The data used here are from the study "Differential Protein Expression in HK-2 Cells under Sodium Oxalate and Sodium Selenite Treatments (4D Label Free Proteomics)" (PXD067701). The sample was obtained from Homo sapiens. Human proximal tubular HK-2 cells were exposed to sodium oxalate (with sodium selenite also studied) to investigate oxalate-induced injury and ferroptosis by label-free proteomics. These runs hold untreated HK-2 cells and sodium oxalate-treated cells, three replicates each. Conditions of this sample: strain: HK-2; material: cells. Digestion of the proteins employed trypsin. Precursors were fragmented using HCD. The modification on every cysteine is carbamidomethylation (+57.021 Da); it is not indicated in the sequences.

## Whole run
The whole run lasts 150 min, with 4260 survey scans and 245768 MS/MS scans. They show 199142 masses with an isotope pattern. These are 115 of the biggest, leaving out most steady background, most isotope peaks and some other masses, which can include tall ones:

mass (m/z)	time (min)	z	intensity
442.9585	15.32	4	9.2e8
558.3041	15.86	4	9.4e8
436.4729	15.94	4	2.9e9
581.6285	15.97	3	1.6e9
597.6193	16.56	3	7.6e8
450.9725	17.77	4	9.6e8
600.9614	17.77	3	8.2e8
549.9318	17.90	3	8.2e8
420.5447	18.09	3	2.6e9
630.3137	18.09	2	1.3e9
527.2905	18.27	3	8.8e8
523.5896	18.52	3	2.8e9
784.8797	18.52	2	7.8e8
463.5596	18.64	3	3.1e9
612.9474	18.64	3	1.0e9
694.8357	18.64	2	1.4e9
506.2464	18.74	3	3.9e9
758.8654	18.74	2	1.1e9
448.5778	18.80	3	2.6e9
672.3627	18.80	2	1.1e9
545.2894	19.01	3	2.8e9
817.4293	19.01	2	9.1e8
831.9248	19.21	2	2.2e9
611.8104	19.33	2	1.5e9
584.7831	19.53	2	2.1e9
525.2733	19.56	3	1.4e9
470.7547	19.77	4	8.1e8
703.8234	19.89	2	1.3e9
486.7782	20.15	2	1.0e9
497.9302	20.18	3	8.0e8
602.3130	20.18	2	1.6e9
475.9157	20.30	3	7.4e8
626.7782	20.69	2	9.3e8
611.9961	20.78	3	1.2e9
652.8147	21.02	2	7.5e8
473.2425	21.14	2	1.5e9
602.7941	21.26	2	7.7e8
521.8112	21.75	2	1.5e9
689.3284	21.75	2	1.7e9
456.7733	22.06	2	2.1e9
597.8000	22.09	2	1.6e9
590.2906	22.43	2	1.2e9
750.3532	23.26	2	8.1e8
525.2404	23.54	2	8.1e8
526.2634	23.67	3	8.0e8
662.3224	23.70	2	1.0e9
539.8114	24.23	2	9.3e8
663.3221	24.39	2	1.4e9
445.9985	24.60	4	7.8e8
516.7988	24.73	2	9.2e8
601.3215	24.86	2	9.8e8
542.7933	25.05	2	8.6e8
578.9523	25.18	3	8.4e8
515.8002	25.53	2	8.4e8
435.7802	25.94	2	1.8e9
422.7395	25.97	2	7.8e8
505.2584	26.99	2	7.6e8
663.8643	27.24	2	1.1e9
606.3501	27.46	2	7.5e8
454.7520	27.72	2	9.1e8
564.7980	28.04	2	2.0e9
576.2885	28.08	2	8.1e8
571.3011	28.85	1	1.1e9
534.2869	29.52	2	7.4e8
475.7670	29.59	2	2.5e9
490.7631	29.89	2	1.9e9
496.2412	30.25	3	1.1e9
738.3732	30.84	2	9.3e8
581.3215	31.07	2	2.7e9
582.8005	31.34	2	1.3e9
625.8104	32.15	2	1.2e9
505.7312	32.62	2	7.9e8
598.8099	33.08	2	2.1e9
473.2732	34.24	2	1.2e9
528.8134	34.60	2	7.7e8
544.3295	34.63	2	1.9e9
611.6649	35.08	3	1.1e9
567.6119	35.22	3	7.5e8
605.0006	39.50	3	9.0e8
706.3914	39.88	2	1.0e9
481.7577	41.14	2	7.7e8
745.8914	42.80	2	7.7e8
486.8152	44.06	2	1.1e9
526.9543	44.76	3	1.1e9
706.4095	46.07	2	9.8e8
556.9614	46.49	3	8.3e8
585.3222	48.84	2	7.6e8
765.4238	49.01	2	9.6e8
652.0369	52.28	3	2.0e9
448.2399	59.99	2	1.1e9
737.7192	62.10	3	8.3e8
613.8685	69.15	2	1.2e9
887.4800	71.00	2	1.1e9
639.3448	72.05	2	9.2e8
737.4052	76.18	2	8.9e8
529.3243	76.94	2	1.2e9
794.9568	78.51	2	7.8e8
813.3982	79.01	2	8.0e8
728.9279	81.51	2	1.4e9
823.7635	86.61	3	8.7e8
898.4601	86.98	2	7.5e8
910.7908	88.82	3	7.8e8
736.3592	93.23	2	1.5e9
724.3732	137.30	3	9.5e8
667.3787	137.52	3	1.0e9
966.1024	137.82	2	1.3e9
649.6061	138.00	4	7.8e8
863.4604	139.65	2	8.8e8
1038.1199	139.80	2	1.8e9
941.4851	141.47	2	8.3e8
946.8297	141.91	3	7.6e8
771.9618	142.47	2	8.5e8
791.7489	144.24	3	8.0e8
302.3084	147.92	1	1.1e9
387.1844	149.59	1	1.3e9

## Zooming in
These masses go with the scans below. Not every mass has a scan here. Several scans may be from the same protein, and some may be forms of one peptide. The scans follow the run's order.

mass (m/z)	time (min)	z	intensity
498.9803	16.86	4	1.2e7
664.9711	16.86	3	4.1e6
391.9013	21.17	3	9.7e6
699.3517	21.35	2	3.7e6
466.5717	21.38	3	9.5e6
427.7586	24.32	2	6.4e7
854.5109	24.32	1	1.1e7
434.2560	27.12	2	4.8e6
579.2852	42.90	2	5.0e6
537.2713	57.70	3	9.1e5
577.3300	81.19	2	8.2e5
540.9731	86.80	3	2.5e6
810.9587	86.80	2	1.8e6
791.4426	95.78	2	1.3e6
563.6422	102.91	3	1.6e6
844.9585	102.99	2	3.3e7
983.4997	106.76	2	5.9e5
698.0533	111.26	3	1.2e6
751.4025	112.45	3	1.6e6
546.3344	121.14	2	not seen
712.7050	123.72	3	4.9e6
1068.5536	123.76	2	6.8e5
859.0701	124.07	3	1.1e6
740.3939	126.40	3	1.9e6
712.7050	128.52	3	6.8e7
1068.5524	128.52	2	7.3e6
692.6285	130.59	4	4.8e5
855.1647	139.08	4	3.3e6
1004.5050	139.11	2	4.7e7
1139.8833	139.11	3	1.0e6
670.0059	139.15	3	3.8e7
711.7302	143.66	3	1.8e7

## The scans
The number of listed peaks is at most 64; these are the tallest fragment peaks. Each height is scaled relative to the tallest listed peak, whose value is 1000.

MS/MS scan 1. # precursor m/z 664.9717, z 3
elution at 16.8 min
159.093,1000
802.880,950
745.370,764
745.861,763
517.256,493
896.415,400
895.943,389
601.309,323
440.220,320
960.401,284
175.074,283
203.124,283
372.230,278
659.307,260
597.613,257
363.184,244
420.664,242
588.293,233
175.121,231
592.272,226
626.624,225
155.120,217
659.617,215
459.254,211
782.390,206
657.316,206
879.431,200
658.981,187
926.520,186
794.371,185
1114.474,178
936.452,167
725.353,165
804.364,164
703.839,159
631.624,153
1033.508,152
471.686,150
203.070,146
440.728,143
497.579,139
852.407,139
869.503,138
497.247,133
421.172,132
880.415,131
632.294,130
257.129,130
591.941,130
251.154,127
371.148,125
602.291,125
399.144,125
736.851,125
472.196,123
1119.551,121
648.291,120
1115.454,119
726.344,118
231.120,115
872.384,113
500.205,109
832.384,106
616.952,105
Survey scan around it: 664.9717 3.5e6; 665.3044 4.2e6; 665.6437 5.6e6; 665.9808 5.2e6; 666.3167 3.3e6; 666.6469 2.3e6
Proposed sequence: DSWDGNREPGPGHEHFR 0.99
Source protein: pre-mRNA 3' end processing protein WDR33 (WDR33, Q9C0J8)
What each peak is:
- 159.09: imm. W
- 175.07: a2
- 175.12: y1
- 203.07: b2
- 363.18: y5(2+)
- 440.22: y7(2+)
- 459.25: y3
- 471.69: b8-H2O(2+)
- 517.26: y9(2+)
- 588.29: y4
- 597.61: y15(3+)
- 626.62: y16(3+)
- 659.31: precursor-NH3(3+)
- 725.35: y5
- 736.85: y13-NH3(2+)
- 745.37: y13(2+)
- 782.39: y6
- 794.37: y14-NH3(2+)
- 802.88: y14(2+)
- 879.43: y7
- 936.45: y8
- 960.40: b8
- 1033.51: y9
- 1114.47: b10

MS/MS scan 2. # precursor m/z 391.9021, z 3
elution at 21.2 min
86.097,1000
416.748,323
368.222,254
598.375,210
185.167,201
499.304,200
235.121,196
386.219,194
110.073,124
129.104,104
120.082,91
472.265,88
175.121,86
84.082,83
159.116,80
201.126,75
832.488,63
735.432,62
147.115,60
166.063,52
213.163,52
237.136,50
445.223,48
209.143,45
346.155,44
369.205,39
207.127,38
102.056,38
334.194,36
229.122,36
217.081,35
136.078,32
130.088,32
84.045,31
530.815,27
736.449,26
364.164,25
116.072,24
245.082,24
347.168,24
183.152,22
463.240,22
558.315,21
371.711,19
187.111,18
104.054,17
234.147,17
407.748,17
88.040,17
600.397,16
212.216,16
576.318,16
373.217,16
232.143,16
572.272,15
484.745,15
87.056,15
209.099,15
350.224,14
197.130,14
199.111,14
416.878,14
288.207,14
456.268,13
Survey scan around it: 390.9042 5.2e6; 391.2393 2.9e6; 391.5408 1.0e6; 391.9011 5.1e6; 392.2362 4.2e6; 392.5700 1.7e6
Proposed sequence: IVEPHVIPNR 0.99
Source protein: RNA helicase aquarius (AQR, O60306)
What each peak is:
- 84.05: imm. E-H2O
- 86.10: imm. L/I
- 87.06: imm. N
- 102.06: imm. E
- 110.07: imm. H
- 175.12: y1
- 185.17: a2
- 201.13: int VE-CO
- 207.13: int PH-CO
- 209.14: int HV-CO
- 213.16: b2
- 229.12: int VE
- 235.12: int PH
- 237.14: int HV
- 334.19: int PHV
- 346.16: int EPH-H2O
- 350.22: int HVI
- 364.16: int EPH
- 368.22: y6(2+)
- 386.22: y3
- 416.75: y7(2+)
- 472.27: y8-H2O(2+)
- 499.30: y4
- 558.32: b5-H2O
- 576.32: b5
- 598.38: y5
- 735.43: y6
- 832.49: y7

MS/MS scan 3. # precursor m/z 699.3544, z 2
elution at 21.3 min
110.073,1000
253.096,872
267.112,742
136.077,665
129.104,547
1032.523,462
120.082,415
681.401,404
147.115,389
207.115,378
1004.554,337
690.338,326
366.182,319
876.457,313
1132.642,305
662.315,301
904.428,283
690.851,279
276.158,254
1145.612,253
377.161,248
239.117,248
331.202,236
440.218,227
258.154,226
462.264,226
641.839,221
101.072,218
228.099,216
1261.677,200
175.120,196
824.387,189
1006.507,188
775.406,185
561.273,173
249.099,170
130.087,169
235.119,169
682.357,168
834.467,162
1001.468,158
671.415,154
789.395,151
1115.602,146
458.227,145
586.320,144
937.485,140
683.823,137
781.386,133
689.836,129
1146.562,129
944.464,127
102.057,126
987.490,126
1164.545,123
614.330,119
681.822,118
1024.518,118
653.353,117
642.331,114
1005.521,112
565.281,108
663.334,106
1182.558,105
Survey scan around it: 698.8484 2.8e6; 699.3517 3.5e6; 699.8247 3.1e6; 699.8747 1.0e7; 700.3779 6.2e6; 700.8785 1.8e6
Proposed sequence: DHIKDEWEGLR 0.99
Source protein: RNA helicase aquarius (AQR, O60306)
What each peak is:
- 102.06: imm. E
- 110.07: imm. H
- 175.12: y1
- 253.10: b2
- 366.18: b3
- 641.84: y10(2+)
- 789.40: y6
- 904.43: y7
- 1032.52: y8
- 1145.61: y9

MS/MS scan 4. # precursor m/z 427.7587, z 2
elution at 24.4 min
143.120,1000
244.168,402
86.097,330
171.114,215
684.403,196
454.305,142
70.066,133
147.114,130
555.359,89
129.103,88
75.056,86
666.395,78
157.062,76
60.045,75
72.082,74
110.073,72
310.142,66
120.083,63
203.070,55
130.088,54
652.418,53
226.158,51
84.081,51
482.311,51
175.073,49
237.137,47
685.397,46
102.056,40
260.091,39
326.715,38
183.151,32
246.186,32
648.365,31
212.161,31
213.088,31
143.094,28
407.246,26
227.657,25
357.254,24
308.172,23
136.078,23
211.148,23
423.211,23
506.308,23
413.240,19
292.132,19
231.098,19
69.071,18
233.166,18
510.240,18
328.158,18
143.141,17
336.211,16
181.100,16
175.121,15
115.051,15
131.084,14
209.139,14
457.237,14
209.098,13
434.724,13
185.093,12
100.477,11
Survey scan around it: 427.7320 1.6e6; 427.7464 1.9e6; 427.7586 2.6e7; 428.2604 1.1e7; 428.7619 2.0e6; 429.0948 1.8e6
Proposed sequence: GIETPLPK 0.99
Source protein: Intercellular adhesion molecule 1 (ICAM1, P05362)
What each peak is:
- 70.07: imm. P
- 84.08: imm. K-NH3
- 86.10: imm. L/I
- 102.06: imm. E
- 129.10: y1-H2O
- 130.09: y1-NH3
- 143.12: a2
- 147.11: y1
- 171.11: b2
- 183.15: int PL-CO
- 211.15: int PL
- 213.09: int ET-H2O
- 226.16: y2-H2O
- 227.66: y4(2+)
- 231.10: int ET
- 244.17: y2
- 357.25: y3
- 454.31: y4
- 555.36: y5
- 666.40: y6-H2O
- 684.40: y6

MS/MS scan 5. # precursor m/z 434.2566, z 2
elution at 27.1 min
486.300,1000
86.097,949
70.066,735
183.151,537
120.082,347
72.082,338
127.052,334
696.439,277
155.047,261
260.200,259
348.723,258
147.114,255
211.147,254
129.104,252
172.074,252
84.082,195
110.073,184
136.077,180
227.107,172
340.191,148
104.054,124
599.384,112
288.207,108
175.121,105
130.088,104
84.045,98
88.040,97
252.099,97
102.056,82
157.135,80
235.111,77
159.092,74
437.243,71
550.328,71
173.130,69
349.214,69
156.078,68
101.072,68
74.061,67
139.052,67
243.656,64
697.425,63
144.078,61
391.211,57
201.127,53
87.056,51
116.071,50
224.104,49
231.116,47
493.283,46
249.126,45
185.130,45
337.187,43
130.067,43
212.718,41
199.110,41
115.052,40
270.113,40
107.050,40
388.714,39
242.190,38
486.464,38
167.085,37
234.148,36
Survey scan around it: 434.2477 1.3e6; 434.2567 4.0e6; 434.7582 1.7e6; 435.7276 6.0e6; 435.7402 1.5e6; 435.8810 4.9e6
Proposed sequence: GNPLPELK 0.99
Source protein: Intercellular adhesion molecule 1 (ICAM1, P05362)
What each peak is:
- 70.07: imm. P
- 84.05: imm. E-H2O
- 84.08: imm. K-NH3
- 86.10: imm. L/I
- 87.06: imm. N
- 102.06: imm. E
- 129.10: y1-H2O
- 130.09: y1-NH3
- 144.08: a2
- 147.11: y1
- 155.05: b2-NH3
- 172.07: b2
- 183.15: int PL-CO
- 199.11: int PE-CO
- 211.15: int PL
- 227.11: int PE
- 242.19: y2-H2O
- 243.66: y4(2+)
- 252.10: b3-NH3
- 260.20: y2
- 340.19: int LPE
- 348.72: y6(2+)
- 437.24: int PLPE
- 486.30: y4
- 550.33: int PLPEL
- 599.38: y5
- 696.44: y6

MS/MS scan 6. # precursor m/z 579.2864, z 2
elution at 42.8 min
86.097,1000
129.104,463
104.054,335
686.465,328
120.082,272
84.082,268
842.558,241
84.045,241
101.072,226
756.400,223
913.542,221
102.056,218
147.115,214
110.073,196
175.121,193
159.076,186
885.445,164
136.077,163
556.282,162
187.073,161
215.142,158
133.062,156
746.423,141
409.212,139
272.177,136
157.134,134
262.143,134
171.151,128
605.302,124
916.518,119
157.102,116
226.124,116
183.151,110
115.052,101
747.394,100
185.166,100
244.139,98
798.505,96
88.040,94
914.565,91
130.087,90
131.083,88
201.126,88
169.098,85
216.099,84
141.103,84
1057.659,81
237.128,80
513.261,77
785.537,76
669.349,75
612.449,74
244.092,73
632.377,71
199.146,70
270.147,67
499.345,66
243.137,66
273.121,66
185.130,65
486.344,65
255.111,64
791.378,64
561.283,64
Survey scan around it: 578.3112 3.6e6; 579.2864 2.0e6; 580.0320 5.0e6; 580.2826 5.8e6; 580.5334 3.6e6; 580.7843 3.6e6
Proposed sequence: GGGTESLFFDK 0.99
Source protein: Paired amphipathic helix protein Sin3a (SIN3A, Q96ST3)
What each peak is:
- 84.05: imm. E-H2O
- 84.08: imm. K-NH3
- 86.10: imm. L/I
- 88.04: imm. D
- 102.06: imm. E
- 115.05: b2
- 120.08: imm. F
- 129.10: y1-H2O
- 130.09: y1-NH3
- 147.12: y1
- 216.10: int GGT
- 255.11: b4-H2O
- 262.14: y2
- 273.12: b4
- 409.21: y3
- 513.26: y9-H2O(2+)
- 556.28: y4
- 756.40: y6
- 885.45: y7

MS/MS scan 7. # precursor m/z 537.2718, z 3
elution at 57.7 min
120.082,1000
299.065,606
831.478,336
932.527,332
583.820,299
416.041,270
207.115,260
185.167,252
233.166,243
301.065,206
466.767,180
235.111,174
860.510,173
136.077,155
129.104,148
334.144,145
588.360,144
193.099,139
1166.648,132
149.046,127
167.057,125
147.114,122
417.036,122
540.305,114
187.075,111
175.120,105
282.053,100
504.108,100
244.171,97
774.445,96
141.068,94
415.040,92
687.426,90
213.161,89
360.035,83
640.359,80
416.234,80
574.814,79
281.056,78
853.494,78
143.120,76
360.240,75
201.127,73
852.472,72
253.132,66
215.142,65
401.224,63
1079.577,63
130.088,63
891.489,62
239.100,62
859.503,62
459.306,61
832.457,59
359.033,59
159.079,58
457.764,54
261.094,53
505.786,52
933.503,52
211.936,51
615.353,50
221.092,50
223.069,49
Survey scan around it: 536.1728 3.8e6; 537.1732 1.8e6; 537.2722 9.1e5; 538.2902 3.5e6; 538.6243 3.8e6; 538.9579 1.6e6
Proposed sequence: EDTLMEYLENPKK 0.50
Source protein: Cytochrome c (CYCS, P99999), if the peptide is right
What each peak is:
- 129.10: y1-H2O
- 130.09: y1-NH3
- 136.08: imm. Y
- 147.11: y1
- 615.35: y5
- 891.49: y7

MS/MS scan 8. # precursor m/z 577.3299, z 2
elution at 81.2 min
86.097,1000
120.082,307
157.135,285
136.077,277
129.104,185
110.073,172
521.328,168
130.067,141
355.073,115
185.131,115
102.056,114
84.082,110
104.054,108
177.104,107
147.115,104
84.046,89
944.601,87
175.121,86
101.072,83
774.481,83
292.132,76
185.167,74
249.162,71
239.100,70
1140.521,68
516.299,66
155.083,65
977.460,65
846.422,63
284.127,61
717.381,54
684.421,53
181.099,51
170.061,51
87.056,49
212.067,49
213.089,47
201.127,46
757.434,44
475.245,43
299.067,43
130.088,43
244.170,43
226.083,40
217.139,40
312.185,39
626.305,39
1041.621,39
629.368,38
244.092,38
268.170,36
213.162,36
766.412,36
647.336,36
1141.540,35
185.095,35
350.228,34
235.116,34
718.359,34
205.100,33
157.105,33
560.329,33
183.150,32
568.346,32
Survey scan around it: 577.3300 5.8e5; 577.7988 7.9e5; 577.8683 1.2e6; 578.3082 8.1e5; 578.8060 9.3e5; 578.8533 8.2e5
Proposed sequence: DPALQIPPFR 0.55
Source protein: RNA helicase aquarius (AQR, O60306), if the peptide is right
What each peak is:
- 84.05: imm. Q-NH3
- 86.10: imm. L/I
- 101.07: imm. Q
- 120.08: imm. F
- 175.12: y1
- 185.10: a2
- 213.09: b2
- 284.13: b3
- 516.30: y4
- 757.43: y6

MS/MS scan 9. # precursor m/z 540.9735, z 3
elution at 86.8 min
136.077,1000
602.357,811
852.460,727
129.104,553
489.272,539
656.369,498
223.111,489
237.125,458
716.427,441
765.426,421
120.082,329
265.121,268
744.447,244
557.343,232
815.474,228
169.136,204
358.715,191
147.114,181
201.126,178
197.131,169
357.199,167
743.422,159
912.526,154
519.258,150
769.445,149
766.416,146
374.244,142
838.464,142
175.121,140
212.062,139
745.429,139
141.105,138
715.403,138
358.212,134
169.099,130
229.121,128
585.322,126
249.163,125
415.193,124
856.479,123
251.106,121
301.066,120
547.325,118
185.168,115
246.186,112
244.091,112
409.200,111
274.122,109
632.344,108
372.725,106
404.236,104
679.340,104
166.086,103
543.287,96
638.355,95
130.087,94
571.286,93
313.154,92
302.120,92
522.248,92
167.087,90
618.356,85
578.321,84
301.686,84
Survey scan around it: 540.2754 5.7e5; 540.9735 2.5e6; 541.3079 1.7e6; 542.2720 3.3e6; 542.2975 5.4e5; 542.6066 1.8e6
Proposed sequence: LKVEDALSYLDQVK 0.99
Source protein: Paired amphipathic helix protein Sin3a (SIN3A, Q96ST3)
What each peak is:
- 129.10: y1-H2O
- 130.09: y1-NH3
- 136.08: imm. Y
- 147.11: y1
- 246.19: y2
- 301.69: y5(2+)
- 374.24: y3
- 489.27: y4
- 585.32: b5
- 602.36: y5
- 638.36: b6-H2O
- 656.37: b6
- 679.34: b12-H2O(2+)
- 765.43: y6
- 769.45: b7
- 838.46: b8-H2O
- 852.46: y7
- 856.48: b8

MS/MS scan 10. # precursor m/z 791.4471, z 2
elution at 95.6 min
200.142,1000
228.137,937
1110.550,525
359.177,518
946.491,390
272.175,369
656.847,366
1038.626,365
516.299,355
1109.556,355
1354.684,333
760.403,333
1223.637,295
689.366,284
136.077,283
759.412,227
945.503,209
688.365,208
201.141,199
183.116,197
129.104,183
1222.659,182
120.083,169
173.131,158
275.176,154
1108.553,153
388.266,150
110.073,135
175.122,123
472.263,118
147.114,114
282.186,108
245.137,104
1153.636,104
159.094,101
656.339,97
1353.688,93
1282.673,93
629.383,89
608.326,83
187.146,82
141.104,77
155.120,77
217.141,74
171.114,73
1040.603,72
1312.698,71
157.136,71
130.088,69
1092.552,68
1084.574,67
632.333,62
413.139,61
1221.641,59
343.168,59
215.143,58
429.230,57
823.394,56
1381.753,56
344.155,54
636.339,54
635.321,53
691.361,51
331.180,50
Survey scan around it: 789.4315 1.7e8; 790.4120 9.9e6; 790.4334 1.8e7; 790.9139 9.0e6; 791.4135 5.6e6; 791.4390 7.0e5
Proposed sequence: VTVEDPALQIPPFR 0.99
Source protein: RNA helicase aquarius (AQR, O60306)
What each peak is:
- 120.08: imm. F
- 173.13: a2
- 175.12: y1
- 183.12: b2-H2O
- 282.19: b3-H2O
- 429.23: b4
- 516.30: y4
- 629.38: y5
- 1038.63: y9
- 1153.64: y10
- 1282.67: y11
- 1381.75: y12

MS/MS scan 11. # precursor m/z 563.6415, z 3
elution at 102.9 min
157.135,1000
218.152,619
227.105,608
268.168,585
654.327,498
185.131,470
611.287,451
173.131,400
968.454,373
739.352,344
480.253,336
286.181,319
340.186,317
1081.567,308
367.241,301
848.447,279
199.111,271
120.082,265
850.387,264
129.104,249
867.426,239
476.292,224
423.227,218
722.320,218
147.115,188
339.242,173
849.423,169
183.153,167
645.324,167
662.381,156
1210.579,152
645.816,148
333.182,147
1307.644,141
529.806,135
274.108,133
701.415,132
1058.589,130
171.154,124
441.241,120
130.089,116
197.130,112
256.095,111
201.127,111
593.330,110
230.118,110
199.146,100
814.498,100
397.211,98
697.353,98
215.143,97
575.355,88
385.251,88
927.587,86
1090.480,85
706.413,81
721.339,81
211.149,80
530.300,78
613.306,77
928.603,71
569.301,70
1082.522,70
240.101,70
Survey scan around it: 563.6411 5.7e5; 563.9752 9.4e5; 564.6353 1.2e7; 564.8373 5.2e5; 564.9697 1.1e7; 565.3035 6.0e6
Proposed sequence: DGTFPLPIGESVTVTR 0.90
Source protein: Intercellular adhesion molecule 1 (ICAM1, P05362)
What each peak is:
- 120.08: imm. F
- 256.10: b3-H2O
- 274.11: b3
- 476.29: y4
- 529.81: y10(2+)
- 575.36: y5
- 613.31: b6-H2O
- 662.38: y6
- 848.45: y8
- 1058.59: y10
Further peaks fit a co-eluting peptide: ALTVPELTQQMFDAK (3+, m/z 564.64): y1 147.12, b2 185.13, y2 218.15, y3 333.18, y5 611.29, y6 739.35, y8 968.45, y10 1210.58, y11 1307.64

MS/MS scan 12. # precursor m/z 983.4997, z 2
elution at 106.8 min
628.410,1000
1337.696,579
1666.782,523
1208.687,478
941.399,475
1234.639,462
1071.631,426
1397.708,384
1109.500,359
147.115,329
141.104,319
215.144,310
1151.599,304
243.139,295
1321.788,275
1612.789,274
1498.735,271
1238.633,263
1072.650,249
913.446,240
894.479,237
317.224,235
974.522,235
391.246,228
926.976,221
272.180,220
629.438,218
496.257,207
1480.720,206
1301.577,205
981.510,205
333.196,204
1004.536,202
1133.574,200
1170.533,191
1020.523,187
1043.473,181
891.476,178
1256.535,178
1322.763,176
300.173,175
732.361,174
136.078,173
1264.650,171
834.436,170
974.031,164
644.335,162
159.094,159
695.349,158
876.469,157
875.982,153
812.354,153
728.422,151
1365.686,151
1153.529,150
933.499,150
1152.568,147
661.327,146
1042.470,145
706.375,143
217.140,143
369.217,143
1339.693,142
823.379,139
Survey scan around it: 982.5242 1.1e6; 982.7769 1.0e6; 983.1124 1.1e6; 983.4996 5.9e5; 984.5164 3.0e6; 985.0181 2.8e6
Proposed sequence: IWGEDTLMEYLENPKK 0.99
Source protein: Cytochrome c (CYCS, P99999)
What each peak is:
- 136.08: imm. Y
- 147.12: y1
- 159.09: imm. W
- 272.18: a2
- 300.17: b2
- 728.42: y6
- 732.36: y12-NH3(2+)
- 891.48: y7
- 1020.52: y8
- 1133.57: y9-H2O
- 1264.65: y10
- 1365.69: y11
- 1480.72: y12
- 1666.78: y14

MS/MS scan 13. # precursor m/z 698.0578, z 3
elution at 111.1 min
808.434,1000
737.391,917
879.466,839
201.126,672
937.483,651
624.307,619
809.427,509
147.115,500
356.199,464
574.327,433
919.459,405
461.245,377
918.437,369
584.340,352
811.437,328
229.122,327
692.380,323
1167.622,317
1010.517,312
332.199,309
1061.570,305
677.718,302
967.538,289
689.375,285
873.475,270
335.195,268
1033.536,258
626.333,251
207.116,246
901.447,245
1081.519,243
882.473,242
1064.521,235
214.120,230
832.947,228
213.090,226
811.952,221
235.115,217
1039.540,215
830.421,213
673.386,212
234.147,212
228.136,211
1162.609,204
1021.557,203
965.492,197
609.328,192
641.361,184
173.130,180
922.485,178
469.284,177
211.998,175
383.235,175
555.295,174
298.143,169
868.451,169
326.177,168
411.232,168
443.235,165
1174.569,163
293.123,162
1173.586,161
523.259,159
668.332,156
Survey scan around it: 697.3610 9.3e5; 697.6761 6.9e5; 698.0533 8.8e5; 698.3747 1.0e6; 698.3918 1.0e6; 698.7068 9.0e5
Proposed sequence: no peptide assigned

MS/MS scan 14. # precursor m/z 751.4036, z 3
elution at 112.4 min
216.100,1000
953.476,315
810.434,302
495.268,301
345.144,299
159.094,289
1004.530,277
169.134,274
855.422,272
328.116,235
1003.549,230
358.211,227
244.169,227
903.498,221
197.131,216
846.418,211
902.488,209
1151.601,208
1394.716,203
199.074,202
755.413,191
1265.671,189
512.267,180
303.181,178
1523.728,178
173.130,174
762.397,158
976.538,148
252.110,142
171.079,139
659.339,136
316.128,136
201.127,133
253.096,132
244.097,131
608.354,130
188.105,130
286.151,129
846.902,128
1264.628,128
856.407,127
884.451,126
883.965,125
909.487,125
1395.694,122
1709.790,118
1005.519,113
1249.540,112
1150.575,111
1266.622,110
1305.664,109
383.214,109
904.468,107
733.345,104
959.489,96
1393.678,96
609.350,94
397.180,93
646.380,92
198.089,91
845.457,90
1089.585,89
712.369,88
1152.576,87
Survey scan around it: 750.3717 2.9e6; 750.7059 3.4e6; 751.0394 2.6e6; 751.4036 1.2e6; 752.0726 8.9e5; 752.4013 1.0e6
Proposed sequence: SLDGLFPVSEAQVHLALGDQR 0.90
Source protein: Intercellular adhesion molecule 1 (ICAM1, P05362)
What each peak is:
- 173.13: a2
- 201.13: b2
- 286.15: y2-NH3
- 303.18: y2
- 659.34: y6
- 712.37: y13(2+)
- 755.41: y7-NH3
- 810.43: y15(2+)
- 883.97: y16(2+)
- 909.49: y8

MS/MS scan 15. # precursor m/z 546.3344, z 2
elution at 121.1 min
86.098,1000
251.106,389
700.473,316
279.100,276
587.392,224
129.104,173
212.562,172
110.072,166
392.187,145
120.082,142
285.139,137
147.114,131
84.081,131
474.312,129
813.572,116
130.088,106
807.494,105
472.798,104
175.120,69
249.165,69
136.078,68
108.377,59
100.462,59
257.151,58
Proposed sequence: DYILLSLVR 0.99
Source protein: RNA helicase aquarius (AQR, O60306)
What each peak is:
- 86.10: imm. L/I
- 136.08: imm. Y
- 175.12: y1
- 251.11: a2
- 279.10: b2
- 392.19: b3
- 474.31: y4
- 587.39: y5
- 700.47: y6
- 813.57: y7

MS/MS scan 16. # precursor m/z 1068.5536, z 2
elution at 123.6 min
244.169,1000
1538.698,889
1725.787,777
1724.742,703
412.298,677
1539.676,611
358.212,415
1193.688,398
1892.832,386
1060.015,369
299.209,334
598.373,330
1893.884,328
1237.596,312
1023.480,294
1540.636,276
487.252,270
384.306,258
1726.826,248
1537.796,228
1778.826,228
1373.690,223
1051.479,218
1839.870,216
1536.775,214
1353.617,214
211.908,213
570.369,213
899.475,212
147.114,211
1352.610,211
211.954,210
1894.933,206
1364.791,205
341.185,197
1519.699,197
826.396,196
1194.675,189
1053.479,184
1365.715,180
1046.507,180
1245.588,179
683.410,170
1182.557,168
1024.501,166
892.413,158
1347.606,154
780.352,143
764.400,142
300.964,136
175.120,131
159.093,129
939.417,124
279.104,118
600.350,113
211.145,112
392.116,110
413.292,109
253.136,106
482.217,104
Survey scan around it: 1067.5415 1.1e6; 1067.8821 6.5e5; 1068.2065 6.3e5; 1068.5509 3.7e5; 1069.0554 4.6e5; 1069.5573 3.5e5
Proposed sequence: KGIIWGEDTLMEYLENPK 0.99
Source protein: Cytochrome c (CYCS, P99999)
What each peak is:
- 147.11: y1
- 159.09: imm. W
- 244.17: y2
- 299.21: b3
- 341.19: y3-NH3
- 358.21: y3
- 412.30: b4
- 487.25: y4
- 598.37: b5
- 600.35: y5
- 899.48: b8
- 1023.48: y8
- 1060.02: precursor-NH3(2+)
- 1237.60: y10
- 1373.69: b12
- 1519.70: b13-NH3
- 1536.78: b13
- 1538.70: y13

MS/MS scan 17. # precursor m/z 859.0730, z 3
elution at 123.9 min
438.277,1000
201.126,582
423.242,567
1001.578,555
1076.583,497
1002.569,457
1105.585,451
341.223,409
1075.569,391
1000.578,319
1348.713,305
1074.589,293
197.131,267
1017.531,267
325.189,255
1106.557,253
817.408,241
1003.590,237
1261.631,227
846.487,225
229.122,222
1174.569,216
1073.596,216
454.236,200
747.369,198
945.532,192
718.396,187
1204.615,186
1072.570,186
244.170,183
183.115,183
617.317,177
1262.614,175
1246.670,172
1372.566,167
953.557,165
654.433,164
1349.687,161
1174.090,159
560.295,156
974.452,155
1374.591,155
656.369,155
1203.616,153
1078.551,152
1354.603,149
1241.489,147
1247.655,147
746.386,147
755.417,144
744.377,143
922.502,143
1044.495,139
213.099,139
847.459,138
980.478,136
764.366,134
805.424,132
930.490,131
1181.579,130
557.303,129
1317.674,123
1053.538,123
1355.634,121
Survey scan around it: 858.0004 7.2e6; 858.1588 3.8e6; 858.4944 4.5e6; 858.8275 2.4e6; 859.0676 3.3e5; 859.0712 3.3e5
Proposed sequence: EVGGMEMAHEGMIWSLAWHPLGH 0.90
Source protein: pre-mRNA 3' end processing protein WDR33 (WDR33, Q9C0J8)
What each peak is:
- 201.13: a2
- 213.10: y2
- 229.12: b2
- 423.24: y4
- 560.30: y5
- 746.39: y6
- 817.41: y7
- 930.49: y8
- 1017.53: y9
- 1203.62: y10
- 1204.62: y10 M+1
- 1241.49: b12-H2O
- 1372.57: b13

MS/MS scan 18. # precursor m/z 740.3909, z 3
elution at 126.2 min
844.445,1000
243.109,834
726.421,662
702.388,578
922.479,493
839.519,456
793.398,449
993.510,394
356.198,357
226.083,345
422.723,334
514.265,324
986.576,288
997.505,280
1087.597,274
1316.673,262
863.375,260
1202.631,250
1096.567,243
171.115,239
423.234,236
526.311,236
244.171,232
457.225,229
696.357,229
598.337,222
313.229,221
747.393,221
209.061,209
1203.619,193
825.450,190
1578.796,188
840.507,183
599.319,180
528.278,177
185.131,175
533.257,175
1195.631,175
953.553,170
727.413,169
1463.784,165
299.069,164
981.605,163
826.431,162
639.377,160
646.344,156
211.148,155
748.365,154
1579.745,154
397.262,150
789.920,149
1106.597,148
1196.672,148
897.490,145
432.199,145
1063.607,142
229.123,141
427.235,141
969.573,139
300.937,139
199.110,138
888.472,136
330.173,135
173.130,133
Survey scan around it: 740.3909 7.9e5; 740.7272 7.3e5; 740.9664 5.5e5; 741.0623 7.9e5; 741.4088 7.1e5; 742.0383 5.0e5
Proposed sequence: NQIATLDFNDTFLSIEHLK 0.99
Source protein: RNA helicase aquarius (AQR, O60306)
What each peak is:
- 226.08: b2-NH3
- 243.11: b2
- 356.20: b3
- 397.26: y3
- 427.24: b4
- 528.28: b5
- 639.38: y5
- 726.42: y6
- 986.58: y8
- 1087.60: y9
- 1202.63: y10
- 1316.67: y11
- 1578.80: y13

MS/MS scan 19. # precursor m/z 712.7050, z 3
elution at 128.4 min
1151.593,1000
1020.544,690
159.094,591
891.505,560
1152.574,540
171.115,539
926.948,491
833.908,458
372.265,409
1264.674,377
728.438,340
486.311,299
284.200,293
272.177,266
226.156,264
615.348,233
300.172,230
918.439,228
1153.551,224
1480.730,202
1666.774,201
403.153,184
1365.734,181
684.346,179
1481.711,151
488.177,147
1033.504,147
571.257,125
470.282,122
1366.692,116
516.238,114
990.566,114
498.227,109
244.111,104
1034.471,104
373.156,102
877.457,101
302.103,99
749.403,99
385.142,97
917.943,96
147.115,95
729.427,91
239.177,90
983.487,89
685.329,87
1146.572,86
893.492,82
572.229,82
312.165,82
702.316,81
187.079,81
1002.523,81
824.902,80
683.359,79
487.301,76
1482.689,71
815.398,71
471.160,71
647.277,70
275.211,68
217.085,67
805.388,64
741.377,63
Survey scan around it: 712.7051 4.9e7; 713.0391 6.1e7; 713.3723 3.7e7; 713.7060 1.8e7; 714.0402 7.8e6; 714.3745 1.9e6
Against scan 12, this peptide measures about 170.11 Da heavier. Shared peaks include scan 12's y1, y6, y8, y10 and y12. Shifted by that mass: that scan's b2 to 470.28 (b4 here).
Proposed sequence: GIIWGEDTLMEYLENPKK 0.99
Source protein: Cytochrome c (CYCS, P99999)
What each peak is:
- 147.12: y1
- 159.09: imm. W
- 171.12: b2
- 217.09: int DT
- 226.16: int PK
- 244.11: int WG
- 272.18: int IW-CO
- 275.21: y2
- 284.20: b3
- 300.17: int IW
- 302.10: int GED
- 372.27: y3
- 373.16: int WGE
- 403.15: int GEDT
- 470.28: b4
- 486.31: y4
- 615.35: y5
- 683.36: y11(2+)
- 728.44: y6
- 805.39: y13(2+)
- 824.90: y14-H2O(2+)
- 833.91: y14(2+)
- 891.51: y7
- 917.94: y15-H2O(2+)
- 918.44: y15-NH3(2+)
- 926.95: y15(2+)
- 983.49: y16(2+)
- 1002.52: y8-H2O
- 1020.54: y8
- 1151.59: y9
- 1264.67: y10
- 1365.73: y11
- 1480.73: y12

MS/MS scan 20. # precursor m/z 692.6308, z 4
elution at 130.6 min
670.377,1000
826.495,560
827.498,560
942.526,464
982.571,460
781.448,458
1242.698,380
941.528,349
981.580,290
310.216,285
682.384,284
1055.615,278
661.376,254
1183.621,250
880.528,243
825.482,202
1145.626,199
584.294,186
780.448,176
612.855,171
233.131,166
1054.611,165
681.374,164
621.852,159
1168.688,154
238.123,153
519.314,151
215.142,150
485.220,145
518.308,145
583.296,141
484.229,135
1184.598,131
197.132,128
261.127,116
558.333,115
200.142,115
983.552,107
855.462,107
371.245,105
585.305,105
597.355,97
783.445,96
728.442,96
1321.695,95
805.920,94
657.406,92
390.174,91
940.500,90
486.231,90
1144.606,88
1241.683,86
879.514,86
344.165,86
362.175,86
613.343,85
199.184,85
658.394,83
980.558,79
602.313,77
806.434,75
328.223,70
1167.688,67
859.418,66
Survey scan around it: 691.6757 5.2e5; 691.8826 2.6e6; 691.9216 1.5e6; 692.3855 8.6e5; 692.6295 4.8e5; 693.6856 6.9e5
Proposed sequence: MAQPIVAFTVVEVAKPNIGENWPTR 0.60
Source protein: RNA helicase aquarius (AQR, O60306), if the peptide is right
What each peak is:
- 583.30: y10-H2O(2+)
- 805.92: y14(2+)
- 855.46: y15(2+)
- 859.42: y7
- 983.55: b19(2+)

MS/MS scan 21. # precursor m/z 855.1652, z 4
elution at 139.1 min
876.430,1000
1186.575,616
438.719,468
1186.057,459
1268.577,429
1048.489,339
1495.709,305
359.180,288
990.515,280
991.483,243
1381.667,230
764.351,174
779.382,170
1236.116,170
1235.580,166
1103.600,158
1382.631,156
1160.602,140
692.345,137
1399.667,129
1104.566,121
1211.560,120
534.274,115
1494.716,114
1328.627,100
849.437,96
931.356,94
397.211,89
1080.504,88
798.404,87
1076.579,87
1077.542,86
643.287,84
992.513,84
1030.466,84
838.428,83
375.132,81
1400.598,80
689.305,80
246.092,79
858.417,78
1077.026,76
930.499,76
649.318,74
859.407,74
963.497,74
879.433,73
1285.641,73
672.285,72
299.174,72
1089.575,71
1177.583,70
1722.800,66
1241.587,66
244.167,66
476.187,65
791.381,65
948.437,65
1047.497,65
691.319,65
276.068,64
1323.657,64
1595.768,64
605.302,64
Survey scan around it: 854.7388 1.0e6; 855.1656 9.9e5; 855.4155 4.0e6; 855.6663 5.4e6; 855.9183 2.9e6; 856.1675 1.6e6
Proposed sequence: NLMNTDCVVPDWLHDIILGYGDPSSAHYSK 0.90
Source protein: RNA helicase aquarius (AQR, O60306)
What each peak is:
- 246.09: int MN
- 276.07: int DC
- 359.18: b3
- 397.21: y3
- 438.72: y8(2+)
- 476.19: int TDCV
- 534.27: y4
- 605.30: y5
- 643.29: int PSSAHY
- 649.32: int PDWLH
- 672.29: b6-NH3
- 689.31: b6
- 691.32: y13(2+)
- 692.35: y6
- 779.38: y7
- 858.42: y8-H2O
- 859.41: y8-NH3
- 876.43: y8
- 931.36: b8-NH3
- 1030.47: y10-H2O
- 1048.49: y10
- 1177.58: y21-NH3(2+)
- 1186.06: y21(2+)
- 1211.56: y11
- 1268.58: y12
- 1381.67: y13
- 1494.72: y14
- 1595.77: y28(2+)
- 1722.80: y16

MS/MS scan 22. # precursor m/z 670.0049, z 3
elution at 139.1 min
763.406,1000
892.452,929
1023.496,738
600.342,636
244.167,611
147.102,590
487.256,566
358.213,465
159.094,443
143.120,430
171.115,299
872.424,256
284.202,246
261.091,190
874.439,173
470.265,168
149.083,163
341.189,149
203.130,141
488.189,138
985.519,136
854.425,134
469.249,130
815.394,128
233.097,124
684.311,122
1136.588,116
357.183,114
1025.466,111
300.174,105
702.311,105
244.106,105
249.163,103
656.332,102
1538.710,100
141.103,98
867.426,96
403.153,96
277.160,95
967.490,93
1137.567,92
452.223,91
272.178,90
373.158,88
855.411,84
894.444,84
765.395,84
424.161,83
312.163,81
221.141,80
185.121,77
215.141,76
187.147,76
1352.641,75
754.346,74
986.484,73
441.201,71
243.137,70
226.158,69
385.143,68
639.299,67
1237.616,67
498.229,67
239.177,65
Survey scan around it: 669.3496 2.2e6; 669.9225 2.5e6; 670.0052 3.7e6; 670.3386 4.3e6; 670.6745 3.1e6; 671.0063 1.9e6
Relative to scan 16, the neutral mass is about 128.10 Da lighter. Shared peaks include that scan's y2, y3, y4, y5, y8, y10 and y13. Shifted by that mass: that scan's b3 to 171.12 (b2 here), b4 to 284.20 (b3 here).
Proposed sequence: GIIWGEDTLMEYLENPK 0.99
Source protein: Cytochrome c (CYCS, P99999)
What each peak is:
- 143.12: a2
- 159.09: imm. W
- 171.12: b2
- 187.15: int TL-CO
- 215.14: int TL
- 226.16: y2-H2O
- 233.10: int ME-CO
- 243.14: int LE
- 244.17: y2
- 249.16: int YL-CO
- 261.09: int ME
- 272.18: int IW-CO
- 277.16: int YL
- 284.20: b3
- 300.17: int IW
- 341.19: y3-NH3
- 357.18: int LEN
- 358.21: y3
- 403.15: int GEDT
- 424.16: int MEY
- 469.25: y4-H2O
- 487.26: y4
- 600.34: y5
- 763.41: y6
- 854.43: b8-H2O
- 872.42: b8
- 874.44: y7-H2O
- 892.45: y7
- 967.49: b9-H2O
- 985.52: b9
- 1023.50: y8
- 1136.59: y9
- 1237.62: y10
- 1352.64: y11
- 1538.71: y13

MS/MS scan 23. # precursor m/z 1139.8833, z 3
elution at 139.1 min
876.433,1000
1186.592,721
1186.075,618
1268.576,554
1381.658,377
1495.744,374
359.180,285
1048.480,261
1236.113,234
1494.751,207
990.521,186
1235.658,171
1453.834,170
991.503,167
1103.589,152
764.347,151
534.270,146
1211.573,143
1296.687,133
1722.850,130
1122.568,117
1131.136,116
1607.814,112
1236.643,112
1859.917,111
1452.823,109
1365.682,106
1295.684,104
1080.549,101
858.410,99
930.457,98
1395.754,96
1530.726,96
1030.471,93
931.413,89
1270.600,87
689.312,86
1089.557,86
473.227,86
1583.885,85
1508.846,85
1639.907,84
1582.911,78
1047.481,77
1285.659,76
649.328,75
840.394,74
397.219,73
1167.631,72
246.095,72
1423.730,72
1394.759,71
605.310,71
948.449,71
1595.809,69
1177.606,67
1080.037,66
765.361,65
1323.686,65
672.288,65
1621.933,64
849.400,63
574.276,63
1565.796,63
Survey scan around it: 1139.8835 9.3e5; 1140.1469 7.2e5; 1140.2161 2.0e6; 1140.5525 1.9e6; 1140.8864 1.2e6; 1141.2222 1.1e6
Same neutral mass as scan 21, in a different charge state and at about the same time. Recurring here: that scan's y3, y4, y5, y8, y10, y12, y13 and y21(2+).
Proposed sequence: NLMNTDCVVPDWLHDIILGYGDPSSAHYSK 0.99
Source protein: RNA helicase aquarius (AQR, O60306)
What each peak is:
- 246.10: int MN
- 359.18: b3
- 397.22: y3
- 473.23: b4
- 534.27: y4
- 574.28: b5
- 605.31: y5
- 689.31: b6
- 764.35: int PDWLHD
- 858.41: y8-H2O
- 876.43: y8
- 930.46: y17(2+)
- 1030.47: y10-H2O
- 1047.48: b9
- 1048.48: y10
- 1080.04: y19(2+)
- 1186.08: y21(2+)
- 1268.58: y12
- 1381.66: y13
- 1494.75: y14
- 1495.74: y14 M+1
- 1607.81: y15
- 1722.85: y16
- 1859.92: y17

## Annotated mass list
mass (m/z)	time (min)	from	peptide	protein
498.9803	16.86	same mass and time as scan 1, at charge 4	DSWDGNREPGPGHEHFR	WDR33
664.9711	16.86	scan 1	DSWDGNREPGPGHEHFR	WDR33
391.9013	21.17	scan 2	IVEPHVIPNR	AQR
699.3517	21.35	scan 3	DHIKDEWEGLR	AQR
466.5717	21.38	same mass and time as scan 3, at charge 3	DHIKDEWEGLR	AQR
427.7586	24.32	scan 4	GIETPLPK	ICAM1
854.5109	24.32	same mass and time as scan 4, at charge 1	GIETPLPK	ICAM1
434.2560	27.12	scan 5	GNPLPELK	ICAM1
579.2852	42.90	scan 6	GGGTESLFFDK	SIN3A
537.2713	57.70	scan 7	EDTLMEYLENPKK (only a guess)	CYCS, if the peptide is right
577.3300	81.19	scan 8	DPALQIPPFR (uncertain)	AQR, if the peptide is right
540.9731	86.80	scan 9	LKVEDALSYLDQVK	SIN3A
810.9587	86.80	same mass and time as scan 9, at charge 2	LKVEDALSYLDQVK	SIN3A
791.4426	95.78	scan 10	VTVEDPALQIPPFR	AQR
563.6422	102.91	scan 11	DGTFPLPIGESVTVTR	ICAM1
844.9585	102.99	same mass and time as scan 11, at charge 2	DGTFPLPIGESVTVTR	ICAM1
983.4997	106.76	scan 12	IWGEDTLMEYLENPKK	CYCS
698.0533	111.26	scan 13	unlabelled	-
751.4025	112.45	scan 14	SLDGLFPVSEAQVHLALGDQR	ICAM1
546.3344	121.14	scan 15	DYILLSLVR	AQR
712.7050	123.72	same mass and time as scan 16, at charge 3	KGIIWGEDTLMEYLENPK	CYCS
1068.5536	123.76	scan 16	KGIIWGEDTLMEYLENPK	CYCS
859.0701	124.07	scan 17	EVGGMEMAHEGMIWSLAWHPLGH	WDR33
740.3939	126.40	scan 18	NQIATLDFNDTFLSIEHLK	AQR
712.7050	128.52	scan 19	GIIWGEDTLMEYLENPKK	CYCS
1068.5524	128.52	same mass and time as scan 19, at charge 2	GIIWGEDTLMEYLENPKK	CYCS
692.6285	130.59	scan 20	MAQPIVAFTVVEVAKPNIGENWPTR (uncertain)	AQR, if the peptide is right
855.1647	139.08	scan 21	NLMNTDCVVPDWLHDIILGYGDPSSAHYSK	AQR
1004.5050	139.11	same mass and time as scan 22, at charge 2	GIIWGEDTLMEYLENPK	CYCS
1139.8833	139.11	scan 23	NLMNTDCVVPDWLHDIILGYGDPSSAHYSK	AQR
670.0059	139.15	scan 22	GIIWGEDTLMEYLENPK	CYCS
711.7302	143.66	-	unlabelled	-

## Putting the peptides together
- Scans 1 and 17: 2 peptides of pre-mRNA 3' end processing protein WDR33 (WDR33, Q9C0J8). These scans cover residues 366-388 and 1180-1196 of its 1336 residues.
- Scans 2, 3, 10, 15, 18, 21 and 23: 6 peptides of RNA helicase aquarius (AQR, O60306). These scans cover residues 547-557, 675-704, 707-725, 735-748, 778-787 and 1269-1277 of its 1485 residues. Scans 8 and 20 may belong here too.
- Scans 4, 5, 11 and 14: 4 peptides of Intercellular adhesion molecule 1 (ICAM1, P05362). These scans cover residues 59-66, 238-258, 423-430 and 434-449 of its 532 residues.
- Scans 6 and 9: 2 peptides of Paired amphipathic helix protein Sin3a (SIN3A, Q96ST3). These scans cover residues 121-134 and 459-469 of its 1273 residues.
- Scans 12, 16, 19 and 22: 4 peptides of Cytochrome c (CYCS, P99999). These scans cover residues 56-74 of its 105 residues. Scan 7 may belong here too.